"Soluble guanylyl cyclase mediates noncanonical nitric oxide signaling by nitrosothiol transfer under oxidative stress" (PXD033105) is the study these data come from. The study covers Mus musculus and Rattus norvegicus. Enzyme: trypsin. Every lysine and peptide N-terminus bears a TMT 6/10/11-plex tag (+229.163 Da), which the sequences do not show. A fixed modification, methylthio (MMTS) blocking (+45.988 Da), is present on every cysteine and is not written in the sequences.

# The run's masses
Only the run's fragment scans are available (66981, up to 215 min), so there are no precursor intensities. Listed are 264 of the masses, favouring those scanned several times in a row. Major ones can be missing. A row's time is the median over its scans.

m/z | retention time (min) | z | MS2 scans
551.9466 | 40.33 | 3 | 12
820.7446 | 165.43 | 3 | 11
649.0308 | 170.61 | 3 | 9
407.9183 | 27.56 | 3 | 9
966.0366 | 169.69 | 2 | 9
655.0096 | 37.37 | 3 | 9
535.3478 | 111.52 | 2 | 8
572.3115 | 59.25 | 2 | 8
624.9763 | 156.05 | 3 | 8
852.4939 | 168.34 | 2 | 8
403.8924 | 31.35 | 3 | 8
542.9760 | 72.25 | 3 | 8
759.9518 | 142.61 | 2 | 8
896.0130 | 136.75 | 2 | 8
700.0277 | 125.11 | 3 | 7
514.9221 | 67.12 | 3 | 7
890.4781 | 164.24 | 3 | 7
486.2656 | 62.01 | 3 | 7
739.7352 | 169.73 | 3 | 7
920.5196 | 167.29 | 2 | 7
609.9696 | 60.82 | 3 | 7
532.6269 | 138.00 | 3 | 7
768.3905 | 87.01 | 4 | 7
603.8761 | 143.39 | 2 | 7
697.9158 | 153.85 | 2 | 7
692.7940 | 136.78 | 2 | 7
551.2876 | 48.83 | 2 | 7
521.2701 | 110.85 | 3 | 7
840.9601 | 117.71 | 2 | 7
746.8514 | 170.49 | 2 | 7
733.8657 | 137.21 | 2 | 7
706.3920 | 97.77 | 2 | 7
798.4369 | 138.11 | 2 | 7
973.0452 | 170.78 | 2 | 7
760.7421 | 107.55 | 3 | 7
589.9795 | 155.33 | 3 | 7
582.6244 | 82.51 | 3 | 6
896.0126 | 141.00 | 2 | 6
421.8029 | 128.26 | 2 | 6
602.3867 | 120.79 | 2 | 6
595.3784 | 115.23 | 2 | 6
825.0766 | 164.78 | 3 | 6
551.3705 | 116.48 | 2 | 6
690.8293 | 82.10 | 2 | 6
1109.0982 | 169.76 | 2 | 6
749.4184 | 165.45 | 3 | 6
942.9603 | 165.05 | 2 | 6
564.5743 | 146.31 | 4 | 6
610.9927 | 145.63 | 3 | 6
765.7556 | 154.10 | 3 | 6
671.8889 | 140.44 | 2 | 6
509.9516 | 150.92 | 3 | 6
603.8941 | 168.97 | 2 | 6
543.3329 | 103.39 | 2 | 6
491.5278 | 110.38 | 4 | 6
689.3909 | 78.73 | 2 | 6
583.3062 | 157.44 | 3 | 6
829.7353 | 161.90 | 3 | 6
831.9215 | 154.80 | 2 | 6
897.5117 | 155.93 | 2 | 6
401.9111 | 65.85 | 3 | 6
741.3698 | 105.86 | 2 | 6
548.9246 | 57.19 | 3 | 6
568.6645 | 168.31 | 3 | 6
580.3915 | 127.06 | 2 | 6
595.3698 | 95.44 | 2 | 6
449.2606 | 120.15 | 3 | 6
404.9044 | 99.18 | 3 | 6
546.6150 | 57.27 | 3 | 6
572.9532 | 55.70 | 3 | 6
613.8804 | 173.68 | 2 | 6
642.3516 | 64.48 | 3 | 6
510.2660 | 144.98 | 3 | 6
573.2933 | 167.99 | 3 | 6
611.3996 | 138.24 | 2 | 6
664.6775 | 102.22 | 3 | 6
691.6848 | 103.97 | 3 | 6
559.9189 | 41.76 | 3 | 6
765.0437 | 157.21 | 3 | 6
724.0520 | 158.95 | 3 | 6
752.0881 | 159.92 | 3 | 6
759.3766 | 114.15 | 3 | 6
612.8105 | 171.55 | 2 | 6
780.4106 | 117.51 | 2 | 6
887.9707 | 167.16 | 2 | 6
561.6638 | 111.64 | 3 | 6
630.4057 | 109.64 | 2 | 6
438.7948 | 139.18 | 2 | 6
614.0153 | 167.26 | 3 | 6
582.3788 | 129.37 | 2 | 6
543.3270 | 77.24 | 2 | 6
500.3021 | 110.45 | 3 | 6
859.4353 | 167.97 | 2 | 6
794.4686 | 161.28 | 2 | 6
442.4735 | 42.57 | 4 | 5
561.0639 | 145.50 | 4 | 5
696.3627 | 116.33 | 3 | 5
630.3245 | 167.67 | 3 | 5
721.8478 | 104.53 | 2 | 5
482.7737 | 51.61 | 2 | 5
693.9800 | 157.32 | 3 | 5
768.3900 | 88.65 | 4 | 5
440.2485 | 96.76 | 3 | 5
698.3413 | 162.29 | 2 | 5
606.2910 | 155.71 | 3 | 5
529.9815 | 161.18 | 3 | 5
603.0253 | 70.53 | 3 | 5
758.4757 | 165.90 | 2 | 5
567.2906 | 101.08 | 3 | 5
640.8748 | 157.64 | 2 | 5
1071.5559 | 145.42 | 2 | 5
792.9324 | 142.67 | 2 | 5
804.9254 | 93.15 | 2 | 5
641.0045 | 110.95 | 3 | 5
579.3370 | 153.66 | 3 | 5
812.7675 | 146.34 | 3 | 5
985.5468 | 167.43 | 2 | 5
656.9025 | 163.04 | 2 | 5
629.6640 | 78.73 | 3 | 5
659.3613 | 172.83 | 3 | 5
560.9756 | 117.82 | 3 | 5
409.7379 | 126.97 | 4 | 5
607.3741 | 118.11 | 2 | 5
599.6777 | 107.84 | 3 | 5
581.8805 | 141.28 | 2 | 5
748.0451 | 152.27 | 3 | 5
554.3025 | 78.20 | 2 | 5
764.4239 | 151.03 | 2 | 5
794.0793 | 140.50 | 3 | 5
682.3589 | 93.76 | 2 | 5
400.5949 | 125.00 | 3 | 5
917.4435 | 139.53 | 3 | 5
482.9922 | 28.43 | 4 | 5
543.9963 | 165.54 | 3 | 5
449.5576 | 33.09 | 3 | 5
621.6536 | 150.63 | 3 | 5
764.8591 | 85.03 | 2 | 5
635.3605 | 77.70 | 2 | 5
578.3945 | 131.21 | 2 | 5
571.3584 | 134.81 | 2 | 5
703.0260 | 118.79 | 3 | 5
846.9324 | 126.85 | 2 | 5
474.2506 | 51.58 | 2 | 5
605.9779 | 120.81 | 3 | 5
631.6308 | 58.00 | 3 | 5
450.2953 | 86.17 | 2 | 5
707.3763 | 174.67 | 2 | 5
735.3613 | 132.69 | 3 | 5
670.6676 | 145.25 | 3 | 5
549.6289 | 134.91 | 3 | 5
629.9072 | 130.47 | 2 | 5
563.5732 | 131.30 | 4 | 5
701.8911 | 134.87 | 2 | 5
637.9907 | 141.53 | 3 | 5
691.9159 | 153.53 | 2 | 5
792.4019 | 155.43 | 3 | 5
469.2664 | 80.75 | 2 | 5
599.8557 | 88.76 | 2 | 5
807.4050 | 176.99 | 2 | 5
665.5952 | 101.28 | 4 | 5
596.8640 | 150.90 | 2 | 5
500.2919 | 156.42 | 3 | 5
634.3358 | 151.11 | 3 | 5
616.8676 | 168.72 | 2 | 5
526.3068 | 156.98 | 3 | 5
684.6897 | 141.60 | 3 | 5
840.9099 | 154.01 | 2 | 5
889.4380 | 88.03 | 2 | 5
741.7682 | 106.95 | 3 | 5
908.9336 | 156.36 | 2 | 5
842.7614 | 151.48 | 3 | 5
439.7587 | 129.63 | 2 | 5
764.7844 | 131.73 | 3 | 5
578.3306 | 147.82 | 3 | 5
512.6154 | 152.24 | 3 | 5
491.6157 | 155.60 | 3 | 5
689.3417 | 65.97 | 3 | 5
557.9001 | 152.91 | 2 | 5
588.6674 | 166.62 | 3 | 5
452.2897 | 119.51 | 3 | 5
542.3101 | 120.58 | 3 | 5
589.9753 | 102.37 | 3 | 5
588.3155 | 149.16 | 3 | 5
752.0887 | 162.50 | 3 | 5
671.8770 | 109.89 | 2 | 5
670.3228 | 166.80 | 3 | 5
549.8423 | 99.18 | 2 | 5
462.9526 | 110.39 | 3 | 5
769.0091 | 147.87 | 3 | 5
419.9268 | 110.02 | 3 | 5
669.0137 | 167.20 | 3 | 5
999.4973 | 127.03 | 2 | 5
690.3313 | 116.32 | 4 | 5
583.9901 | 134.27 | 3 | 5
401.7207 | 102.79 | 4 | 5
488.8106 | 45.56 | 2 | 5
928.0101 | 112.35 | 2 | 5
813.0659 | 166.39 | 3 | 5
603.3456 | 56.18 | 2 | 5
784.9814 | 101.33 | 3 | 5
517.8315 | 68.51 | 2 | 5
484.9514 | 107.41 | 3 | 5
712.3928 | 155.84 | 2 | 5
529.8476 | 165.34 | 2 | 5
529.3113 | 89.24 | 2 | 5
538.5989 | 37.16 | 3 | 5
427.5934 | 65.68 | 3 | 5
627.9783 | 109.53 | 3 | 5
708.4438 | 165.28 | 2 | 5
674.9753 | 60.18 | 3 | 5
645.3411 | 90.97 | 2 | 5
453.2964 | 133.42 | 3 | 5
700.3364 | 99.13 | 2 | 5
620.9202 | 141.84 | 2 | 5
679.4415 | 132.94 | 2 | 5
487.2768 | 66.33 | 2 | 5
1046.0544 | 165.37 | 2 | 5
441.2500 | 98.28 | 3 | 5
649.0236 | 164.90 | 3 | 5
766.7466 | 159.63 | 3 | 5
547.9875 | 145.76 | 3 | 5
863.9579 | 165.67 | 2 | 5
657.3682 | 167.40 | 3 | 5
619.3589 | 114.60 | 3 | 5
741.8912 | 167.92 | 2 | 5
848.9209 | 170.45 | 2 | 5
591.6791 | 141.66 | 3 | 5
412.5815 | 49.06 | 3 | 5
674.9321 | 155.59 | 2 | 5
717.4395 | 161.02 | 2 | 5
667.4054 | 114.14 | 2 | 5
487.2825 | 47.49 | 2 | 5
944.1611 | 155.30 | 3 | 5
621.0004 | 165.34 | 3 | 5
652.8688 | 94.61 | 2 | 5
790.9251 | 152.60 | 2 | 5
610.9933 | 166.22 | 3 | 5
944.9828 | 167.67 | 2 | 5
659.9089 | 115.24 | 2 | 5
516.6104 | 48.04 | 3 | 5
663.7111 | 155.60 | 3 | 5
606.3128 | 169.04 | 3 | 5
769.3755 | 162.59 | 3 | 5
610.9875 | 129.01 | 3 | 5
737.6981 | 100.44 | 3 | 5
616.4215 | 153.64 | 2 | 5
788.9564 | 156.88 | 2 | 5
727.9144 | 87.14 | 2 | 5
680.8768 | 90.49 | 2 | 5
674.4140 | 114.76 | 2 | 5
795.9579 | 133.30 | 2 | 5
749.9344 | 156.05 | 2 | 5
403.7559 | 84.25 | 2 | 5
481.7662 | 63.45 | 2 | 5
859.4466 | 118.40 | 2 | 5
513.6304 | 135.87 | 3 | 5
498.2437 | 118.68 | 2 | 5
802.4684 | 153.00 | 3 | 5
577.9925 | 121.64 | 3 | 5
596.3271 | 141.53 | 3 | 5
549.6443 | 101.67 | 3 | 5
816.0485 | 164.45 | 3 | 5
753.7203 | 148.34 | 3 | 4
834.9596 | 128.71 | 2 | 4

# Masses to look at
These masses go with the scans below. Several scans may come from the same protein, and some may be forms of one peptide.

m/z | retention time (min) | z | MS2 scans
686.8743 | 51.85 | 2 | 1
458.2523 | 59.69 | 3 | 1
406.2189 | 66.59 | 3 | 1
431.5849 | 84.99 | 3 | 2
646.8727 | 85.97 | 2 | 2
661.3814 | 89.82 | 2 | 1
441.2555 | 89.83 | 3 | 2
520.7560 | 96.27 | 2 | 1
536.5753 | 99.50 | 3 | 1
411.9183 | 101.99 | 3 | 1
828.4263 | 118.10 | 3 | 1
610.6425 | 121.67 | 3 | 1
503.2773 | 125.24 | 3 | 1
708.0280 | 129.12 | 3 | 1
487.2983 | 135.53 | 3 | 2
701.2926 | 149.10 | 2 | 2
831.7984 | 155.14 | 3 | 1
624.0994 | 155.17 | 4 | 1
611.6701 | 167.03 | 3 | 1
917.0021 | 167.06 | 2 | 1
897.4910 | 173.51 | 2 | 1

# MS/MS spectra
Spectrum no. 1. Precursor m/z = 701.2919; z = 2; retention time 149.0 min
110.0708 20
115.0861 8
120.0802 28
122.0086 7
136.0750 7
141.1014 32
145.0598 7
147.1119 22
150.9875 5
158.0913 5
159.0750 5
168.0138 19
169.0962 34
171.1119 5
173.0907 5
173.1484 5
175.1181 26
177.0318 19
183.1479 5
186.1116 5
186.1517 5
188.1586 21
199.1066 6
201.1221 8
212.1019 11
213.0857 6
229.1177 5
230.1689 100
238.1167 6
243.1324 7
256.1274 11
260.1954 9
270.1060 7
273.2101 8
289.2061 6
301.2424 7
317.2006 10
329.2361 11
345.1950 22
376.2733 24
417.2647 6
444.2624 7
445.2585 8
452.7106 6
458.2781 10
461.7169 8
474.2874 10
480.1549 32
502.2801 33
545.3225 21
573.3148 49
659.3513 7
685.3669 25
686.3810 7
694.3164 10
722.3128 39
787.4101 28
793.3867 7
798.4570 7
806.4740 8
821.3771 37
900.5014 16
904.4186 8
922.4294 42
Ion assignments: 230.1689 intact tag, 573.3148 b4, 922.4294 b7, 722.3128 b5, 821.3771 b6, 502.2801 b3, 480.1549 y5, 545.3225 a4, 168.0138 y1, 256.1274 internal PAS, 694.3164 a5, 317.2006 b1, 474.2874 a3, 904.4186 b7-H2O, 445.2585 b2, 793.3867 a6, 238.1167 internal PAS-H2O, 289.2061 a1, 417.2647 a2
Leading candidate: SQGACVTPASGC (near certain)
From: GTP-binding protein 1 (Gtpbp1, D2XV59, Rattus norvegicus)

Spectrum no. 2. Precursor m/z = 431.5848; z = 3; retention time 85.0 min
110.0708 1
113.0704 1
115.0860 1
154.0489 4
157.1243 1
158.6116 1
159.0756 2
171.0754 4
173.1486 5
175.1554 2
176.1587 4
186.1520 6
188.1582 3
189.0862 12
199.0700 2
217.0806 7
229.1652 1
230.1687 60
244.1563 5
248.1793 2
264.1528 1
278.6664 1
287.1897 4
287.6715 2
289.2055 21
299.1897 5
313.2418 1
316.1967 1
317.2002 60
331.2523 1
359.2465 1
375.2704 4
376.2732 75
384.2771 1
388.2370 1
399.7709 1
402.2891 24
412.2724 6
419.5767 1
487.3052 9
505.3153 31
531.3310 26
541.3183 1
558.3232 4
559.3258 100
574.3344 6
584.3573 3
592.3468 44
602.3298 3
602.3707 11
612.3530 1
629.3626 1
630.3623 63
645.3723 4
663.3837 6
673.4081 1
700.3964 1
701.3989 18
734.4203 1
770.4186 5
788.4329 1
Ion assignments: 559.3258 b3, 376.2732 y1, 630.3623 b4, 317.2002 b1, 230.1687 intact tag, 592.3468 y3, 505.3153 y2, 531.3310 a3, 402.2891 a2, 289.2055 a1, 701.3989 b5, 189.0862 internal SE-CO, 602.3707 a4, 487.3052 y2-H2O, 217.0806 internal SE, 412.2724 b2-H2O, 574.3344 y3-H2O, 663.3837 y4, 244.1563 y2-H2O++, 770.4186 b6-H2O, 645.3723 y4-H2O, 159.0756 internal AS, 287.6715 y3-H2O++, 199.0700 internal SE-H2O, 359.2465 y1-NH3, 612.3530 b4-H2O, 541.3183 b3-H2O, 673.4081 a5, 734.4203 y5, 788.4329 b6
Leading candidate: SLEAASEK (near certain)
From: Tropomyosin alpha-4 chain (Tpm4, P09495, Rattus norvegicus)

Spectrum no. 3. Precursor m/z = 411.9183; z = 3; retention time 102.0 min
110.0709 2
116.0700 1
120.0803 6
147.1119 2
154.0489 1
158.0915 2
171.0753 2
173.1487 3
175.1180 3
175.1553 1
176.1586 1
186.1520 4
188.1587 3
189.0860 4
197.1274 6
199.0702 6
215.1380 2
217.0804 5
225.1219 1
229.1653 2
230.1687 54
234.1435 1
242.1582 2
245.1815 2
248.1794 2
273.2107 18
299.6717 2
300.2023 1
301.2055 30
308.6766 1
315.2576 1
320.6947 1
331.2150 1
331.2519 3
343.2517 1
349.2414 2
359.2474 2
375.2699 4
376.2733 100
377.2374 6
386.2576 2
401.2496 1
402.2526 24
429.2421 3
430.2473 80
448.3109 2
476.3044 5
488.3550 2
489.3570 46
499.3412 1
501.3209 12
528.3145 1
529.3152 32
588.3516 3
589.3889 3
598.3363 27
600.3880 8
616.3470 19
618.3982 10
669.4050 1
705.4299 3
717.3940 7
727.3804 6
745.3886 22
Ion assignments: 376.2733 y1, 430.2473 b2, 230.1687 intact tag, 489.3570 y2, 529.3152 b3, 301.2055 b1, 598.3363 b4-H2O, 402.2526 a2, 745.3886 b5, 616.3470 b4, 273.2107 a1, 501.3209 a3, 618.3982 y3, 600.3880 y3-H2O, 717.3940 a5, 727.3804 b5-H2O, 199.0702 internal SE-H2O, 217.0804 internal SE, 189.0860 internal SE-CO, 588.3516 a4, 705.4299 y4, 245.1815 y2++, 359.2474 y1-NH3
Leading candidate: AEVSELK (near certain)
From: Tropomyosin alpha-4 chain (Tpm4, P09495, Rattus norvegicus) (or a close relative)

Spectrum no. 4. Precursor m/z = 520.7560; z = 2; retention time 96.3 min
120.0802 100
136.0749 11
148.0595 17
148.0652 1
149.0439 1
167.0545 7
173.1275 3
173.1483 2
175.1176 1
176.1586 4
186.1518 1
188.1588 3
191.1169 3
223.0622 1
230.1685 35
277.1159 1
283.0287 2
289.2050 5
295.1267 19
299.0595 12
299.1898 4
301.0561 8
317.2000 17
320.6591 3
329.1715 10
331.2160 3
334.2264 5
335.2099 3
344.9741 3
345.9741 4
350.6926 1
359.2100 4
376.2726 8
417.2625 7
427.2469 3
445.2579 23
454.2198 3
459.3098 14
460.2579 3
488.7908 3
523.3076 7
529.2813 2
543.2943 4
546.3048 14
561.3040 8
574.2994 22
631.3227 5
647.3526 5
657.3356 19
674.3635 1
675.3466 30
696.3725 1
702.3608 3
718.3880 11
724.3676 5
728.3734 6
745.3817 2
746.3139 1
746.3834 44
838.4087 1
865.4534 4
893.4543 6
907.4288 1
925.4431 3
Ion assignments: 120.0802 imm(F), 746.3834 b5, 230.1685 intact tag, 675.3466 b4, 445.2579 b2, 574.2994 b3, 295.1267 y2, 657.3356 b4-H2O, 317.2000 b1, 148.0595 y1, 546.3048 a3, 718.3880 a5, 417.2625 a2, 893.4543 b6, 728.3734 b5-H2O, 647.3526 a4, 289.2050 a1, 865.4534 a6, 427.2469 b2-H2O, 277.1159 y2-H2O
Leading candidate: SQETAFE (near certain)
From: Ubiquitin-conjugating enzyme E2 G1 (Ube2g1, P62255, Rattus norvegicus)

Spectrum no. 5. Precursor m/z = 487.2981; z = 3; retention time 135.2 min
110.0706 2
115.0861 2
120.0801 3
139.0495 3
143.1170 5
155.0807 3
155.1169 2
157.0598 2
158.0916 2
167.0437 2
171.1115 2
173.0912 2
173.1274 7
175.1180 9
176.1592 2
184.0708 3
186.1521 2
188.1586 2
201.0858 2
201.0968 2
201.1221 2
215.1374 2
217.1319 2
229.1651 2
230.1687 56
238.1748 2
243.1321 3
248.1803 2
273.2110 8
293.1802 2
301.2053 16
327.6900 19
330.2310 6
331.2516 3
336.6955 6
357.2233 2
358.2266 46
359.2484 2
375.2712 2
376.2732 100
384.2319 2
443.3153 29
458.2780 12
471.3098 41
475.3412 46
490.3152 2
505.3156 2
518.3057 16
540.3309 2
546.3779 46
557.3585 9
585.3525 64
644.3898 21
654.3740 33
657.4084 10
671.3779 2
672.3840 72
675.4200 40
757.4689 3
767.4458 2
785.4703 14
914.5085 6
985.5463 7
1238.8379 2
Ion assignments: 376.2732 y1, 672.3840 b5, 585.3525 b4, 230.1687 intact tag, 546.3779 y3, 475.3412 y2, 358.2266 b2, 471.3098 b3, 675.4200 y4, 654.3740 b5-H2O, 443.3153 a3, 644.3898 a5, 301.2053 b1, 785.4703 b6, 657.4084 y4-H2O, 557.3585 a4, 273.2110 a1, 985.5463 b8, 173.1274 internal SL-CO, 914.5085 b7, 330.2310 a2, 143.1170 internal GL-CO, 757.4689 a6, 243.1321 internal LE, 238.1748 y2++, 215.1374 internal LE-CO, 201.0858 internal EA, 173.0912 internal EA-CO, 201.1221 internal SL, 359.2484 y1-NH3, 171.1115 internal GL
Leading candidate: AGLNSLEAVK (near certain)
From: Tropomyosin alpha-4 chain (Tpm4, P09495, Rattus norvegicus)

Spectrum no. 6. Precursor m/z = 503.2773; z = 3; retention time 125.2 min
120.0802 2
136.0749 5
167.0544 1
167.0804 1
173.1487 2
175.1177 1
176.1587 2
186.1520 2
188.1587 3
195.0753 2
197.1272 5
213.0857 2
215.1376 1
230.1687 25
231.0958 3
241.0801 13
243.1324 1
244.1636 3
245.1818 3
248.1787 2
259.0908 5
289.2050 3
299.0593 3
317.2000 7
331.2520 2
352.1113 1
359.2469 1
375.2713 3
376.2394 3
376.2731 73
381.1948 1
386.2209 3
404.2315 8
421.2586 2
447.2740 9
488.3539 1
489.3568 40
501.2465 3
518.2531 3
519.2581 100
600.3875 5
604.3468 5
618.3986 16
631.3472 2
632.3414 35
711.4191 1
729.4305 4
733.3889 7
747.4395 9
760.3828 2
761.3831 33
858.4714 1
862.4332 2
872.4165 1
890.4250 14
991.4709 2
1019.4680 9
Ion assignments: 519.2581 b3, 376.2731 y1, 489.3568 y2, 632.3414 b4, 761.3831 b5, 230.1687 intact tag, 618.3986 y3, 890.4250 b6, 241.0801 internal EE-H2O, 747.4395 y4, 1019.4680 b7, 404.2315 b2, 733.3889 a5, 317.2000 b1, 259.0908 internal EE, 600.3875 y3-H2O, 604.3468 a4, 729.4305 y4-H2O, 289.2050 a1, 231.0958 internal EE-CO, 376.2394 a2, 386.2209 b2-H2O, 245.1818 y2++, 501.2465 b3-H2O, 862.4332 a6, 991.4709 a7, 359.2469 y1-NH3, 215.1376 internal LE-CO, 243.1324 internal LE, 872.4165 b6-H2O, 858.4714 y5-H2O
Leading candidate: SSDLEEELK (near certain)
From: Tropomyosin alpha-4 chain (Tpm4, P09495, Rattus norvegicus)

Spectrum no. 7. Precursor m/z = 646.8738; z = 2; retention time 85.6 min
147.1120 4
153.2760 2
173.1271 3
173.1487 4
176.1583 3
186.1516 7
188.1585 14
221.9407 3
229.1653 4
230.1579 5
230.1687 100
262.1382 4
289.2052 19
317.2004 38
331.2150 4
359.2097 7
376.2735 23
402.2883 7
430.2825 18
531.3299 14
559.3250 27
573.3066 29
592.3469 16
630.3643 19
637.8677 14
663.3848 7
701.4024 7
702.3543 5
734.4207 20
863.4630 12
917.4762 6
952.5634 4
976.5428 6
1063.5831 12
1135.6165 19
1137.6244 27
Same neutral mass as scan 2, in a different charge state. The peaks in common include scan 2's b1, b3, b4, b5, y1, y3, y4 and y5.
Ion assignments: 230.1687 intact tag, 317.2004 b1, 559.3250 b3, 376.2735 y1, 734.4207 y5, 630.3643 b4, 289.2052 a1, 430.2825 b2, 592.3469 y3, 637.8677 precursor-H2O++, 531.3299 a3, 863.4630 y6, 402.2883 a2, 701.4024 b5, 663.3848 y4, 976.5428 y7, 917.4762 b7
Leading candidate: SLEAASEK (near certain)
From: Tropomyosin alpha-4 chain (Tpm4, P09495, Rattus norvegicus)

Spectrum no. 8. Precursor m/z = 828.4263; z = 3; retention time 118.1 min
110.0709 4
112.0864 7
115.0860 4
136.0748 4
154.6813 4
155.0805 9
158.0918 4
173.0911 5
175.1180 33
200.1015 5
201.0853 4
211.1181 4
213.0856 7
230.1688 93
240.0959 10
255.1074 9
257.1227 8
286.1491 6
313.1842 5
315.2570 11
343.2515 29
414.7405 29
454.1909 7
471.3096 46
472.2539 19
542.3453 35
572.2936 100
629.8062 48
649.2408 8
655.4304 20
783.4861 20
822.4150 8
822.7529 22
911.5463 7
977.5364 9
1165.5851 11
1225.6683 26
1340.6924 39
Ion assignments: 572.2936 y10++, 230.1688 intact tag, 629.8062 y11++, 471.3096 b2, 1340.6924 b10, 542.3453 b3, 175.1180 y1, 343.2515 b1, 414.7405 y7++, 1225.6683 b9, 822.7529 precursor-NH3+++, 655.4304 b4, 783.4861 b5, 472.2539 y8++, 315.2570 a1, 257.1227 internal QQ, 822.4150 precursor-H2O+++, 911.5463 b6, 112.0864 imm(R-NH3), 286.1491 y2-NH3, 313.1842 internal QAL, 173.0911 internal AE-CO, 200.1015 internal QA, 201.0853 internal AE, 158.0918 y1-NH3
Leading candidate: IQALQQQADDAEDRAQGLQR (near certain)
From: Tropomyosin alpha-4 chain (Tpm4, P09495, Rattus norvegicus)

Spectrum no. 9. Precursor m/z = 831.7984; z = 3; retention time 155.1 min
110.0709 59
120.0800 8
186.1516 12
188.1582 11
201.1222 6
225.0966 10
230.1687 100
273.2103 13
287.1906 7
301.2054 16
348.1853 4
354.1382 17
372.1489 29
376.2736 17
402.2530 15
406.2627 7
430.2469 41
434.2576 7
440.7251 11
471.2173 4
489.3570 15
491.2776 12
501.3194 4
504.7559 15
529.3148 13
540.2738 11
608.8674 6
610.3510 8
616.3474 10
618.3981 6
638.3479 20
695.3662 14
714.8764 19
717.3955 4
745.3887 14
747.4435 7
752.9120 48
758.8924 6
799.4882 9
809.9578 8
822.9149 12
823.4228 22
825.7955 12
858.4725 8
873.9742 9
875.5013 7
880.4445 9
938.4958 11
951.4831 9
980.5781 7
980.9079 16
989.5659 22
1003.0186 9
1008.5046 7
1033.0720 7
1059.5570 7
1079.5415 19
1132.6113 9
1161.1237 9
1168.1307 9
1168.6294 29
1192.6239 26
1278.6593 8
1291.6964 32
Compared with scan 6, this peptide measures about 985.56 Da heavier. Shared peaks include scan 6's y1, y2, y3 and y4.
Ion assignments: 230.1687 intact tag, 752.9120 b10++, 430.2469 b2, 989.5659 y6, 376.2736 y1, 301.2054 b1, 489.3570 y2, 402.2530 a2, 745.3887 b5, 529.3148 b3, 273.2103 a1, 825.7955 precursor-H2O+++, 938.4958 b13++, 616.3474 b4, 873.9742 b12++, 1003.0186 b14++, 858.4725 b6, 1278.6593 y9, 1059.5570 b15++, 747.4435 y4, 618.3981 y3, 717.3955 a5, 501.3194 a3
Leading candidate: AEVSELKSSDLEEELK (near certain)
From: Tropomyosin alpha-4 chain (Tpm4, P09495, Rattus norvegicus)
Likely co-fragmented peptide: GFGFGQGAGALVHSE, charge 2, m/z 831.92; its peaks: 372.1489 y3, 434.2576 b2, 471.2173 y4, 491.2776 b3, 638.3479 b4, 695.3662 b5, 823.4228 b6, 880.4445 b7, 951.4831 b8, 1008.5046 b9, 1079.5415 b10, 1192.6239 b11, 1291.6964 b12

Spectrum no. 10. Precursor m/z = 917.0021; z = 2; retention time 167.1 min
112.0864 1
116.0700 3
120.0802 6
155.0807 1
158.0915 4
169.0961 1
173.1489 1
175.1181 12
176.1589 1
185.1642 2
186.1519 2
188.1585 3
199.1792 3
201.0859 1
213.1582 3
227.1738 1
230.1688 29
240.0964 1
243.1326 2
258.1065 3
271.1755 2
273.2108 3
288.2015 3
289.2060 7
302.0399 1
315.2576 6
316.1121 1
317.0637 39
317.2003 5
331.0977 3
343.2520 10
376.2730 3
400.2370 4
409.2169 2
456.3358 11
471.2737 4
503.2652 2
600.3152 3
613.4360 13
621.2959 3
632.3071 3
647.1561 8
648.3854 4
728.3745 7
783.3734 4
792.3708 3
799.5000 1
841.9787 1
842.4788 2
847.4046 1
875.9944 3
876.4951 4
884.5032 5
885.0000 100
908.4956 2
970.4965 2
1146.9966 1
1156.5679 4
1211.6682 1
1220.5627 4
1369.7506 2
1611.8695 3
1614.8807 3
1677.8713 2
Ion assignments: 885.0000 precursor-CH4SO++, 230.1688 intact tag, 613.4360 y5, 175.1181 y1, 728.3745 b5-CH4SO, 289.2060 a1, 317.2003 b1, 1156.5679 b9-CH4SO, 471.2737 b3-CH4SO, 400.2370 b2-CH4SO, 1220.5627 b9, 158.0915 y1-NH3, 600.3152 b4-CH4SO, 288.2015 y2, 792.3708 b5, 1369.7506 y12, 970.4965 b7-CH4SO, 271.1755 y2-NH3, 112.0864 imm(R-NH3), 799.5000 y7
Leading candidate: SM(+15.99)AEQIEADVILLR (near certain)
From: GTP-binding protein 1 (Gtpbp1, D2XV59, Rattus norvegicus)

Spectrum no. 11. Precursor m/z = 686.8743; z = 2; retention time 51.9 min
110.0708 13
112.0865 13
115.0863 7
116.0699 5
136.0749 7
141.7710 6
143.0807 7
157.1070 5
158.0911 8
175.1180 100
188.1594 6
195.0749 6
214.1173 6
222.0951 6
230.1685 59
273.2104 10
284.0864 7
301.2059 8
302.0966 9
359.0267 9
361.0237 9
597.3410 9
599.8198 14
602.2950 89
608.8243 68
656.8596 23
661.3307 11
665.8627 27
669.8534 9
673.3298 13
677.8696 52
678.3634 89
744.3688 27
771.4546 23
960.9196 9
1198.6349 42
Ion assignments: 175.1180 y1, 602.2950 b4, 678.3634 precursor-NH3++, 230.1685 intact tag, 677.8696 precursor-H2O++, 1198.6349 b10, 744.3688 b6, 771.4546 y7, 599.8198 b10++, 673.3298 b5, 112.0865 imm(R-NH3), 273.2104 a1, 302.0966 internal EGD, 301.2059 b1, 158.0911 y1-NH3, 284.0864 internal EGD-H2O, 143.0807 internal AA, 115.0863 internal AA-CO, 214.1173 internal AAA, 157.1070 y1-H2O
Leading candidate: AEGDAAALNRR (near certain)
From: Tropomyosin alpha-4 chain (Tpm4, P09495, Rattus norvegicus)

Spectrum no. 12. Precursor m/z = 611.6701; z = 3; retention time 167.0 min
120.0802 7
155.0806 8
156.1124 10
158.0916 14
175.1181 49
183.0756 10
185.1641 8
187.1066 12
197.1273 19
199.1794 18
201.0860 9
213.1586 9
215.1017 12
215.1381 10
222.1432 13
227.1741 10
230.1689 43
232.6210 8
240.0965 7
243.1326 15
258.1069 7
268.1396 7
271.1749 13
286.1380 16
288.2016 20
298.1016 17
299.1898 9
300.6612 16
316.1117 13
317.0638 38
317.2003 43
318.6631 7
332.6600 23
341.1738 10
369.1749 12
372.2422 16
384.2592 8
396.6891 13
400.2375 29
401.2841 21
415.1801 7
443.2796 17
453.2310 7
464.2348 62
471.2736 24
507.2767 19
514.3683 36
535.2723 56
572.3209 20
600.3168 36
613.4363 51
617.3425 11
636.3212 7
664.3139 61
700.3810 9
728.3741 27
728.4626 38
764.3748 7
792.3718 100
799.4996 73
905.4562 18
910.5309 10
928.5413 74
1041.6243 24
The same neutral mass as scan 10, in a different charge state and at about the same time. Shared peaks include scan 10's b1, b5, y1, y2, y5 and y7.
Ion assignments: 792.3718 b5, 928.5413 y8, 799.4996 y7, 464.2348 b2, 664.3139 b4, 535.2723 b3, 613.4363 y5, 175.1181 y1, 317.2003 b1, 230.1689 intact tag, 728.4626 y6, 514.3683 y4, 600.3168 b4-CH4SO, 400.2375 b2-CH4SO, 728.3741 b5-CH4SO, 471.2736 b3-CH4SO, 1041.6243 y9, 401.2841 y3, 288.2016 y2, 507.2767 a3, 905.4562 b6, 199.1794 internal IL-CO, 298.1016 internal EAD-H2O, 286.1380 internal ADV, 243.1326 internal IE, 158.0916 y1-NH3, 271.1749 y2-NH3, 316.1117 internal EAD, 187.1066 internal DV-CO, 215.1017 internal DV, 215.1381 internal IE-CO, 183.0756 internal AE-H2O, 910.5309 y8-H2O, 227.1741 internal IL, 201.0860 internal AE, 213.1586 internal VI, 384.2592 y3-NH3, 185.1641 internal VI-CO, 240.0965 internal EQ-H2O, 764.3748 a5, 636.3212 a4, 415.1801 internal EADV, 258.1069 internal EQ
Leading candidate: SM(+15.99)AEQIEADVILLR (near certain)
From: GTP-binding protein 1 (Gtpbp1, D2XV59, Rattus norvegicus)

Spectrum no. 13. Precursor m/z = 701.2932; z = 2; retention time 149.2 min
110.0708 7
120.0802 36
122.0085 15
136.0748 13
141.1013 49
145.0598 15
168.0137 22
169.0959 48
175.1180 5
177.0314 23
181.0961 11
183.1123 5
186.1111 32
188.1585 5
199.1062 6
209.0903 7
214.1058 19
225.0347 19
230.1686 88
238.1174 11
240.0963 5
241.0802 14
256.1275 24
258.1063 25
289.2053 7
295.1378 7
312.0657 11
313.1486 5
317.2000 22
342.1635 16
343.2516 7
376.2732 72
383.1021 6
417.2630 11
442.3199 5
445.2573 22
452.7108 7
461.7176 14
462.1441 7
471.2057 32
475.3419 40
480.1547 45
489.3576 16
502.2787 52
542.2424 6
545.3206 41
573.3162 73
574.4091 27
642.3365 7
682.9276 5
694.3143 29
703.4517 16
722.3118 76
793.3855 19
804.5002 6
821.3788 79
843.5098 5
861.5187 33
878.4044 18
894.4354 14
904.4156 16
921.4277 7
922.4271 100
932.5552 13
Same precursor as scan 1 and at about the same time. The peaks in common include scan 1's b2, b3, b4, b5, b6, b7, y1 and y5.
Ion assignments: 922.4271 b7, 230.1686 intact tag, 821.3788 b6, 722.3118 b5, 573.3162 b4, 502.2787 b3, 480.1547 y5, 545.3206 a4, 694.3143 a5, 256.1275 internal PAS, 317.2000 b1, 168.0137 y1, 445.2573 b2, 793.3855 a6, 225.0347 y2, 904.4156 b7-H2O, 894.4354 a7, 238.1174 internal PAS-H2O, 417.2630 a2, 312.0657 y3, 462.1441 y5-H2O, 289.2053 a1, 383.1021 y4, 313.1486 internal PASG
Leading candidate: SQGACVTPASGC (near certain)
From: GTP-binding protein 1 (Gtpbp1, D2XV59, Rattus norvegicus)

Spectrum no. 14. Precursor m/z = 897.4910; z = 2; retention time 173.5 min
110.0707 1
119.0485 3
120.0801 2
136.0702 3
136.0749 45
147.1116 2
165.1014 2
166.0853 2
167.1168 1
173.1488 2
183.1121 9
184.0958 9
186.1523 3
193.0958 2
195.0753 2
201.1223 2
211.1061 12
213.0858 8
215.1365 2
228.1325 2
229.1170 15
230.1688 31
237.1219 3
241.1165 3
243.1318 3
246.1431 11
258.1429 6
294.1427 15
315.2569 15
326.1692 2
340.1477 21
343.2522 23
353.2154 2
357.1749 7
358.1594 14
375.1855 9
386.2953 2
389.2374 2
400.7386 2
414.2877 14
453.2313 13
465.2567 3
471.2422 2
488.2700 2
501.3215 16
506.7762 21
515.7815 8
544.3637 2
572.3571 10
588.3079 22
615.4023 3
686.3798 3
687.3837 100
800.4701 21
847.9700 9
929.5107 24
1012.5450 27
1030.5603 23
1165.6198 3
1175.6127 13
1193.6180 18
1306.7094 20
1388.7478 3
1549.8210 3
Ion assignments: none
Leading candidate: no peptide assigned

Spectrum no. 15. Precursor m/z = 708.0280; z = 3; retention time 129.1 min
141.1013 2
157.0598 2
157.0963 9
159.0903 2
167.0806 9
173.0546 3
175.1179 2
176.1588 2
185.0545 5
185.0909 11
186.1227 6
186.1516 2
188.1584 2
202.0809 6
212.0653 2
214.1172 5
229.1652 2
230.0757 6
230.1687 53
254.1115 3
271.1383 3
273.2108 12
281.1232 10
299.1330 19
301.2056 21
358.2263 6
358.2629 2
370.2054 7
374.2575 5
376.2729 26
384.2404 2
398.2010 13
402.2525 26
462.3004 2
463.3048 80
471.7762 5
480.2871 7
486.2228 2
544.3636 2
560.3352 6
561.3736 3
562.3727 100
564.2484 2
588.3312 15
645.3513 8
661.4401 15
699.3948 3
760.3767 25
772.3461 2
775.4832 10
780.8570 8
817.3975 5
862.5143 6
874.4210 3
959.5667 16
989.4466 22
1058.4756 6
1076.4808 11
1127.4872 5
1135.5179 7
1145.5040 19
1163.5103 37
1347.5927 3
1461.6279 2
Ion assignments: 562.3727 y3, 463.3048 y2, 230.1687 intact tag, 1163.5103 b10, 376.2729 y1, 402.2525 b2, 760.3767 b5, 989.4466 b8, 301.2056 b1, 1145.5040 b10-H2O, 299.1330 internal PSN, 959.5667 y7, 661.4401 y4, 588.3312 b3, 398.2010 internal PSNV, 273.2108 a1, 1076.4808 b9, 185.0909 internal SP, 281.1232 internal PSN-H2O, 775.4832 y5, 157.0963 internal SP-CO, 167.0806 internal SP-H2O, 645.3513 b4, 480.2871 y7++, 1135.5179 a10, 560.3352 a3, 862.5143 y6, 230.0757 internal GDG, 186.1227 internal NV-CO, 202.0809 internal SN, 1058.4756 b9-H2O, 374.2575 a2, 214.1172 internal NV, 471.7762 y7-NH3++, 817.3975 b6, 173.0546 internal GD, 1347.5927 b12, 874.4210 b7, 384.2404 b2-H2O, 1461.6279 b13, 544.3636 y3-H2O, 159.0903 imm(W), 358.2629 y1-H2O
Leading candidate: ATWGDGGDSSPSNVVSK (near certain)
From: Synaptosomal-associated protein 23 (Snap23, O70377, Rattus norvegicus)

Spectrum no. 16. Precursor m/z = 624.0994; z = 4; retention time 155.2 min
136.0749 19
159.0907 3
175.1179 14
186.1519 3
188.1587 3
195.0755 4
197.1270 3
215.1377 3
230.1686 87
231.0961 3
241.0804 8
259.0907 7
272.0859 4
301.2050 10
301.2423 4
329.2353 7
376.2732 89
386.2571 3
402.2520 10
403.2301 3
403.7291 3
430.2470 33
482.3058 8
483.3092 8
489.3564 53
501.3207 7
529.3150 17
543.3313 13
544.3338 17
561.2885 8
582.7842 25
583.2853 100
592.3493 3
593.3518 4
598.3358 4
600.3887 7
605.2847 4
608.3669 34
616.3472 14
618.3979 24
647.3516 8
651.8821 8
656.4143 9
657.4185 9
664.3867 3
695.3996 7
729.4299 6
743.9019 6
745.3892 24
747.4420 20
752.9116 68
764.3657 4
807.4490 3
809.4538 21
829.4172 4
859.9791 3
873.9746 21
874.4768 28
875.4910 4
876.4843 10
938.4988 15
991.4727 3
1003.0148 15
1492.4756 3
The same neutral mass as scan 9, at another charge and at about the same time. The peaks in common include scan 9's b10++, b12++, b13++, b14++, y1, y2, y3 and y4.
Ion assignments: 376.2732 y1, 230.1686 intact tag, 752.9116 b10++, 489.3564 y2, 608.3669 b7++, 430.2470 b2, 874.4768 b12++ M+1, 618.3979 y3, 745.3892 b5, 873.9746 b12++, 809.4538 b11++, 747.4420 y4, 529.3150 b3, 1003.0148 b14++, 938.4988 b13++, 616.3472 b4, 301.2050 b1, 402.2520 a2, 876.4843 y5, 647.3516 internal KSSD, 651.8821 b8++, 241.0804 internal EE-H2O, 259.0907 internal EE, 501.3207 a3, 695.3996 b9++, 600.3887 y3-H2O, 729.4299 y4-H2O, 743.9019 b10-H2O++, 598.3358 b4-H2O, 231.0961 internal EE-CO
Leading candidate: AEVSELKSSDLEEELK (near certain)
From: Tropomyosin alpha-4 chain (Tpm4, P09495, Rattus norvegicus)

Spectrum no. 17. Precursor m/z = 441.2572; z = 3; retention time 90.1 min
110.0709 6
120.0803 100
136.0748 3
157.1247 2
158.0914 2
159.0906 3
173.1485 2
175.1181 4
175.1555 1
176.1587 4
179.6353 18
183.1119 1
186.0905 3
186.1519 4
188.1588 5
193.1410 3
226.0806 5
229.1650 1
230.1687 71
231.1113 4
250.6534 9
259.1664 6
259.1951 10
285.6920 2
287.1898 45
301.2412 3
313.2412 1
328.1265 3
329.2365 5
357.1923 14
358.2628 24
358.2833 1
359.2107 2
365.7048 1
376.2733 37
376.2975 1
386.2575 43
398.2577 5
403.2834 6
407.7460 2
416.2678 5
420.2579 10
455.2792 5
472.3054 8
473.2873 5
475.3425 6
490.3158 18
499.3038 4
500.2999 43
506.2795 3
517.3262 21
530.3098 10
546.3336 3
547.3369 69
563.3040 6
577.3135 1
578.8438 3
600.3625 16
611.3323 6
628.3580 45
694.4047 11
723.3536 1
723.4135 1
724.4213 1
Ion assignments: 120.0803 imm(F), 230.1687 intact tag, 547.3369 y3, 287.1898 b1, 628.3580 b4, 386.2575 b2, 500.2999 b3, 376.2733 y1, 358.2628 a2, 490.3158 y2, 600.3625 a4, 694.4047 y4, 259.1951 a1, 530.3098 y3-NH3, 472.3054 a3, 611.3323 b4-NH3, 473.2873 y2-NH3
Leading candidate: GVNQFGNK (near certain)
From: Cleavage and polyadenylation specificity factor subunit 5 (Nudt21, Q4KM65, Rattus norvegicus)

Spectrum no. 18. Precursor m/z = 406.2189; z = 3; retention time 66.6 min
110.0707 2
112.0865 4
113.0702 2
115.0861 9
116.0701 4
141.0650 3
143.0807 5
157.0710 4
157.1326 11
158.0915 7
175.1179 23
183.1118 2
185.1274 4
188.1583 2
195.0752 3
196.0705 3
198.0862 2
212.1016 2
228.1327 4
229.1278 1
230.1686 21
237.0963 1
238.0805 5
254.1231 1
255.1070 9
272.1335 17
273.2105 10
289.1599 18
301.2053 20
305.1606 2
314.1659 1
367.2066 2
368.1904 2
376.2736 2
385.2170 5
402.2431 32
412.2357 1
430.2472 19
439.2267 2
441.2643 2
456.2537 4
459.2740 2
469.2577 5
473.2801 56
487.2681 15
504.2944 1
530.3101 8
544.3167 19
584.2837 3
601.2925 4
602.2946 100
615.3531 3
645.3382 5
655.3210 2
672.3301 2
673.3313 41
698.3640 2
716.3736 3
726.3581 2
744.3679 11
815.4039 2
Relative to scan 11, this peptide measures about 156.10 Da lighter. The peaks in common include that scan's b1, b4, b5, b6 and y1. Moved by the same mass: that scan's y7 to 615.3531 (y6 here).
Ion assignments: 602.2946 b4, 473.2801 y4, 673.3313 b5, 402.2431 y3, 175.1179 y1, 230.1686 intact tag, 301.2053 b1, 544.3167 y5, 430.2472 b2, 289.1599 y2, 272.1335 y2-NH3, 487.2681 b3, 744.3679 b6, 157.1326 internal AL-CO, 273.2105 a1, 115.0861 internal AA-CO, 158.0915 y1-NH3, 385.2170 y3-NH3, 645.3382 a5, 469.2577 b3-H2O, 143.0807 internal AA, 228.1327 internal LN, 185.1274 internal AL, 112.0865 imm(R-NH3), 456.2537 y4-NH3, 615.3531 y6, 716.3736 a6, 584.2837 b4-H2O, 815.4039 b7, 726.3581 b6-H2O, 459.2740 a3, 655.3210 b5-H2O, 412.2357 b2-H2O
Leading candidate: AEGDAAALNR (near certain)
From: Tropomyosin alpha-4 chain (Tpm4, P09495, Rattus norvegicus)

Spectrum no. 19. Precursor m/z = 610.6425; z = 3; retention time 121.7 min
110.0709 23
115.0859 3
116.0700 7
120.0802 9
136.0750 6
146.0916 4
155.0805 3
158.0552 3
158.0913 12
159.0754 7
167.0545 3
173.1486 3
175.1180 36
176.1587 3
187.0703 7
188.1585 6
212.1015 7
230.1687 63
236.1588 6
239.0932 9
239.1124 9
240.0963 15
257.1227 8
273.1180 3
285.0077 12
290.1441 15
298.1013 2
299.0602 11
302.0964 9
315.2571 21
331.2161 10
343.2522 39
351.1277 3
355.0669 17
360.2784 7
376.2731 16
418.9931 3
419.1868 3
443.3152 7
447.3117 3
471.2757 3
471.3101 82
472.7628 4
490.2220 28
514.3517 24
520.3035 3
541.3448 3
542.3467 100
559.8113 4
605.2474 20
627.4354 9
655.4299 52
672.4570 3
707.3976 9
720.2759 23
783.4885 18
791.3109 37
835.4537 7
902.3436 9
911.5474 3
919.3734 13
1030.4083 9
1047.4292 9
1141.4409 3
Relative to scan 8, this peptide measures about 653.35 Da lighter. The peaks in common include scan 8's b1, b2, b3, b4, b5, b6 and y1.
Ion assignments: 542.3467 b3, 471.3101 b2, 230.1687 intact tag, 655.4299 b4, 343.2522 b1, 791.3109 y7, 175.1180 y1, 490.2220 y4, 514.3517 a3, 720.2759 y6, 315.2571 a1, 605.2474 y5, 783.4885 b5, 290.1441 y2, 919.3734 y8, 158.0913 y1-NH3, 302.0964 internal ADD, 1030.4083 y9-NH3, 902.3436 y8-NH3, 627.4354 a4, 1047.4292 y9, 257.1227 internal QQ, 159.0754 internal AD-CO, 443.3152 a2, 187.0703 internal AD, 273.1180 y2-NH3, 419.1868 y3, 911.5474 b6
Leading candidate: IQALQQQADDAEDR (near certain)
From: Tropomyosin alpha-4 chain (Tpm4, P09495, Rattus norvegicus)

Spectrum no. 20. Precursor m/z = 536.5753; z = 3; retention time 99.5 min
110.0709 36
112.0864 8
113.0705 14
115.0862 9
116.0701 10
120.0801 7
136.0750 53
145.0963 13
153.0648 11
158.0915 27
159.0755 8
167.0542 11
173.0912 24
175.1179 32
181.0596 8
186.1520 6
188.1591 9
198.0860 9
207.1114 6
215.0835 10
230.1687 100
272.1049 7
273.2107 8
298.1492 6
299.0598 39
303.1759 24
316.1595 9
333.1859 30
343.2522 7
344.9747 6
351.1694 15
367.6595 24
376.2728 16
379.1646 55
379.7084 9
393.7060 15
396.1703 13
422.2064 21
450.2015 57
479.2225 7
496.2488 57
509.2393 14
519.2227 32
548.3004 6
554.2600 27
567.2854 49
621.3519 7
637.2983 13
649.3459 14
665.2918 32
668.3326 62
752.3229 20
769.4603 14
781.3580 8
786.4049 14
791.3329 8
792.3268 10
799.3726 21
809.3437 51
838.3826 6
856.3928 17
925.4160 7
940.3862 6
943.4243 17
Ion assignments: 230.1687 intact tag, 668.3326 y6, 450.2015 b2, 496.2488 y4, 379.1646 b1, 136.0750 imm(Y), 809.3437 b6, 567.2854 y5, 175.1179 y1, 665.2918 b4, 519.2227 b3-H2O, 333.1859 y3, 158.0915 y1-NH3, 173.0912 internal TA, 799.3726 y7, 422.2064 a2, 752.3229 b5, 943.4243 y9, 856.3928 y8, 351.1694 a1, 509.2393 a3, 637.2983 a4, 145.0963 internal TA-CO, 316.1595 y3-NH3, 112.0864 imm(R-NH3), 159.0755 internal AS, 791.3329 b6-H2O, 781.3580 y7-H2O, 479.2225 y4-NH3, 925.4160 y9-H2O, 838.3826 y8-H2O, 940.3862 b7
Leading candidate: CASQSGMTAYGTR (near certain)
From: Calponin-2 (Cnn2, Q08093, Mus musculus)

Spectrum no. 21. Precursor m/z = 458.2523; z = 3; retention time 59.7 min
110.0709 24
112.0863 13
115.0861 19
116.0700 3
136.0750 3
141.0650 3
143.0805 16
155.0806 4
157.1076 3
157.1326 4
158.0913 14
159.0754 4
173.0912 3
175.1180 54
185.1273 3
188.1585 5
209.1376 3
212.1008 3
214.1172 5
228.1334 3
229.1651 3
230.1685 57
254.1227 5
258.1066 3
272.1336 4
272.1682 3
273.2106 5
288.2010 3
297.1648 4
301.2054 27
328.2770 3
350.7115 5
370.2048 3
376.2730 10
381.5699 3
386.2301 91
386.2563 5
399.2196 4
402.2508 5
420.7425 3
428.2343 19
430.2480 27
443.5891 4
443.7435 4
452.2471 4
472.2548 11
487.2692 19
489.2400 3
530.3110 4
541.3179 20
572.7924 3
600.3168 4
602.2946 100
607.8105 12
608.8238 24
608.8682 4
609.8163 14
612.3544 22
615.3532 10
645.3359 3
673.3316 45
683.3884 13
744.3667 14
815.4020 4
The same neutral mass as scan 11, at another charge, but 8 min later. Recurring here: that scan's b1, b4, b5, b6 and y1.
Ion assignments: 602.2946 b4, 386.2301 y7++, 230.1685 intact tag, 175.1180 y1, 673.3316 b5, 301.2054 b1, 430.2480 b2, 612.3544 y5-NH3, 541.3179 y4-NH3, 115.0861 internal AA-CO, 487.2692 b3, 428.2343 y3-NH3, 143.0805 internal AA, 744.3667 b6, 158.0913 y1-NH3, 112.0863 imm(R-NH3), 683.3884 y6-NH3, 472.2548 y9++, 273.2106 a1, 214.1172 internal AAA, 350.7115 y6++, 402.2508 a2, 443.7435 y8++, 815.4020 b7, 452.2471 precursor-H2O+++, 157.1326 internal AL-CO, 645.3359 a5, 258.1066 internal DAA, 185.1273 internal AL, 228.1334 internal LN, 157.1076 y1-H2O, 370.2048 internal AALN
Leading candidate: AEGDAAALNRR (near certain)
From: Tropomyosin alpha-4 chain (Tpm4, P09495, Rattus norvegicus)

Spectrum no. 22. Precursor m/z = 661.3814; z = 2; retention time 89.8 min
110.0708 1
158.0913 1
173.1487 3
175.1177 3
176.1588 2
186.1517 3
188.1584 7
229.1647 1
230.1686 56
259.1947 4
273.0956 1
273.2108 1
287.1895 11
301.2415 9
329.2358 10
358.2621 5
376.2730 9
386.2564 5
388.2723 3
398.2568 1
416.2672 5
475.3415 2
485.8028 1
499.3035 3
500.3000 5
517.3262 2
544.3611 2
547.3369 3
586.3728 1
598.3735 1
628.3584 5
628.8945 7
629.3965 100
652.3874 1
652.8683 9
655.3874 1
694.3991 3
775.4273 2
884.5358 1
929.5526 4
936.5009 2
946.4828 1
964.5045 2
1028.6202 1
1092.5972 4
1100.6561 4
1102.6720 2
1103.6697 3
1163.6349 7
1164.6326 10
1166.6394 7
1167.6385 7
Same neutral mass as scan 17, in a different charge state and at about the same time. The peaks in common include that scan's b1, b2, b3, b4, y1, y3 and y4.
Ion assignments: 230.1686 intact tag, 287.1895 b1, 376.2730 y1, 652.8683 precursor-NH3++, 628.3584 b4, 358.2621 a2, 500.3000 b3, 386.2564 b2, 259.1947 a1, 547.3369 y3, 694.3991 y4, 936.5009 y6, 775.4273 b5, 946.4828 b7
Leading candidate: GVNQFGNK (near certain)
From: Cleavage and polyadenylation specificity factor subunit 5 (Nudt21, Q4KM65, Rattus norvegicus)

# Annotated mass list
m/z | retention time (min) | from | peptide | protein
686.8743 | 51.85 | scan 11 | AEGDAAALNRR | Tpm4
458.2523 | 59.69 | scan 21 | AEGDAAALNRR | Tpm4
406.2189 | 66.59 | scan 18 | AEGDAAALNR | Tpm4
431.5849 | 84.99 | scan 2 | SLEAASEK | Tpm4
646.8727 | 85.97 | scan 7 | SLEAASEK | Tpm4
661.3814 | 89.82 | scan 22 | GVNQFGNK | Nudt21
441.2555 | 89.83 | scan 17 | GVNQFGNK | Nudt21
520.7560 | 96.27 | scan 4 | SQETAFE | Ube2g1
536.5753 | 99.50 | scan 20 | CASQSGMTAYGTR | Cnn2
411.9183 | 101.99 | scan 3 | AEVSELK | Tpm4 (or a close relative)
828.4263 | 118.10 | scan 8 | IQALQQQADDAEDRAQGLQR | Tpm4
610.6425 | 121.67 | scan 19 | IQALQQQADDAEDR | Tpm4
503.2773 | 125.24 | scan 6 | SSDLEEELK | Tpm4
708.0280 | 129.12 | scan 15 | ATWGDGGDSSPSNVVSK | Snap23
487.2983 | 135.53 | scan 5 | AGLNSLEAVK | Tpm4
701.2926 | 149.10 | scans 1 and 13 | SQGACVTPASGC | Gtpbp1
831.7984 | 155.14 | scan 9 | AEVSELKSSDLEEELK | Tpm4
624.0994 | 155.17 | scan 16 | AEVSELKSSDLEEELK | Tpm4
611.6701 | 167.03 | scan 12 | SM(+15.99)AEQIEADVILLR | Gtpbp1
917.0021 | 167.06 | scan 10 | SM(+15.99)AEQIEADVILLR | Gtpbp1
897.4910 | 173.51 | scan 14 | no label | -

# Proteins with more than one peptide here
- Scans 1, 10, 12 and 13: 2 peptides of GTP-binding protein 1 (Gtpbp1, D2XV59, Rattus norvegicus). These scans cover residues 122-135 and 658-669 of its 669 residues.
- Scans 2, 3, 5, 6, 7, 8, 9, 11, 16, 18, 19 and 21: 9 peptides of Tropomyosin alpha-4 chain (Tpm4, P09495, Rattus norvegicus). These scans cover residues 2-11, 14-33, 45-55, 147-162 and 170-177 of its 248 residues. 1 of the peptides could also come from a close relative.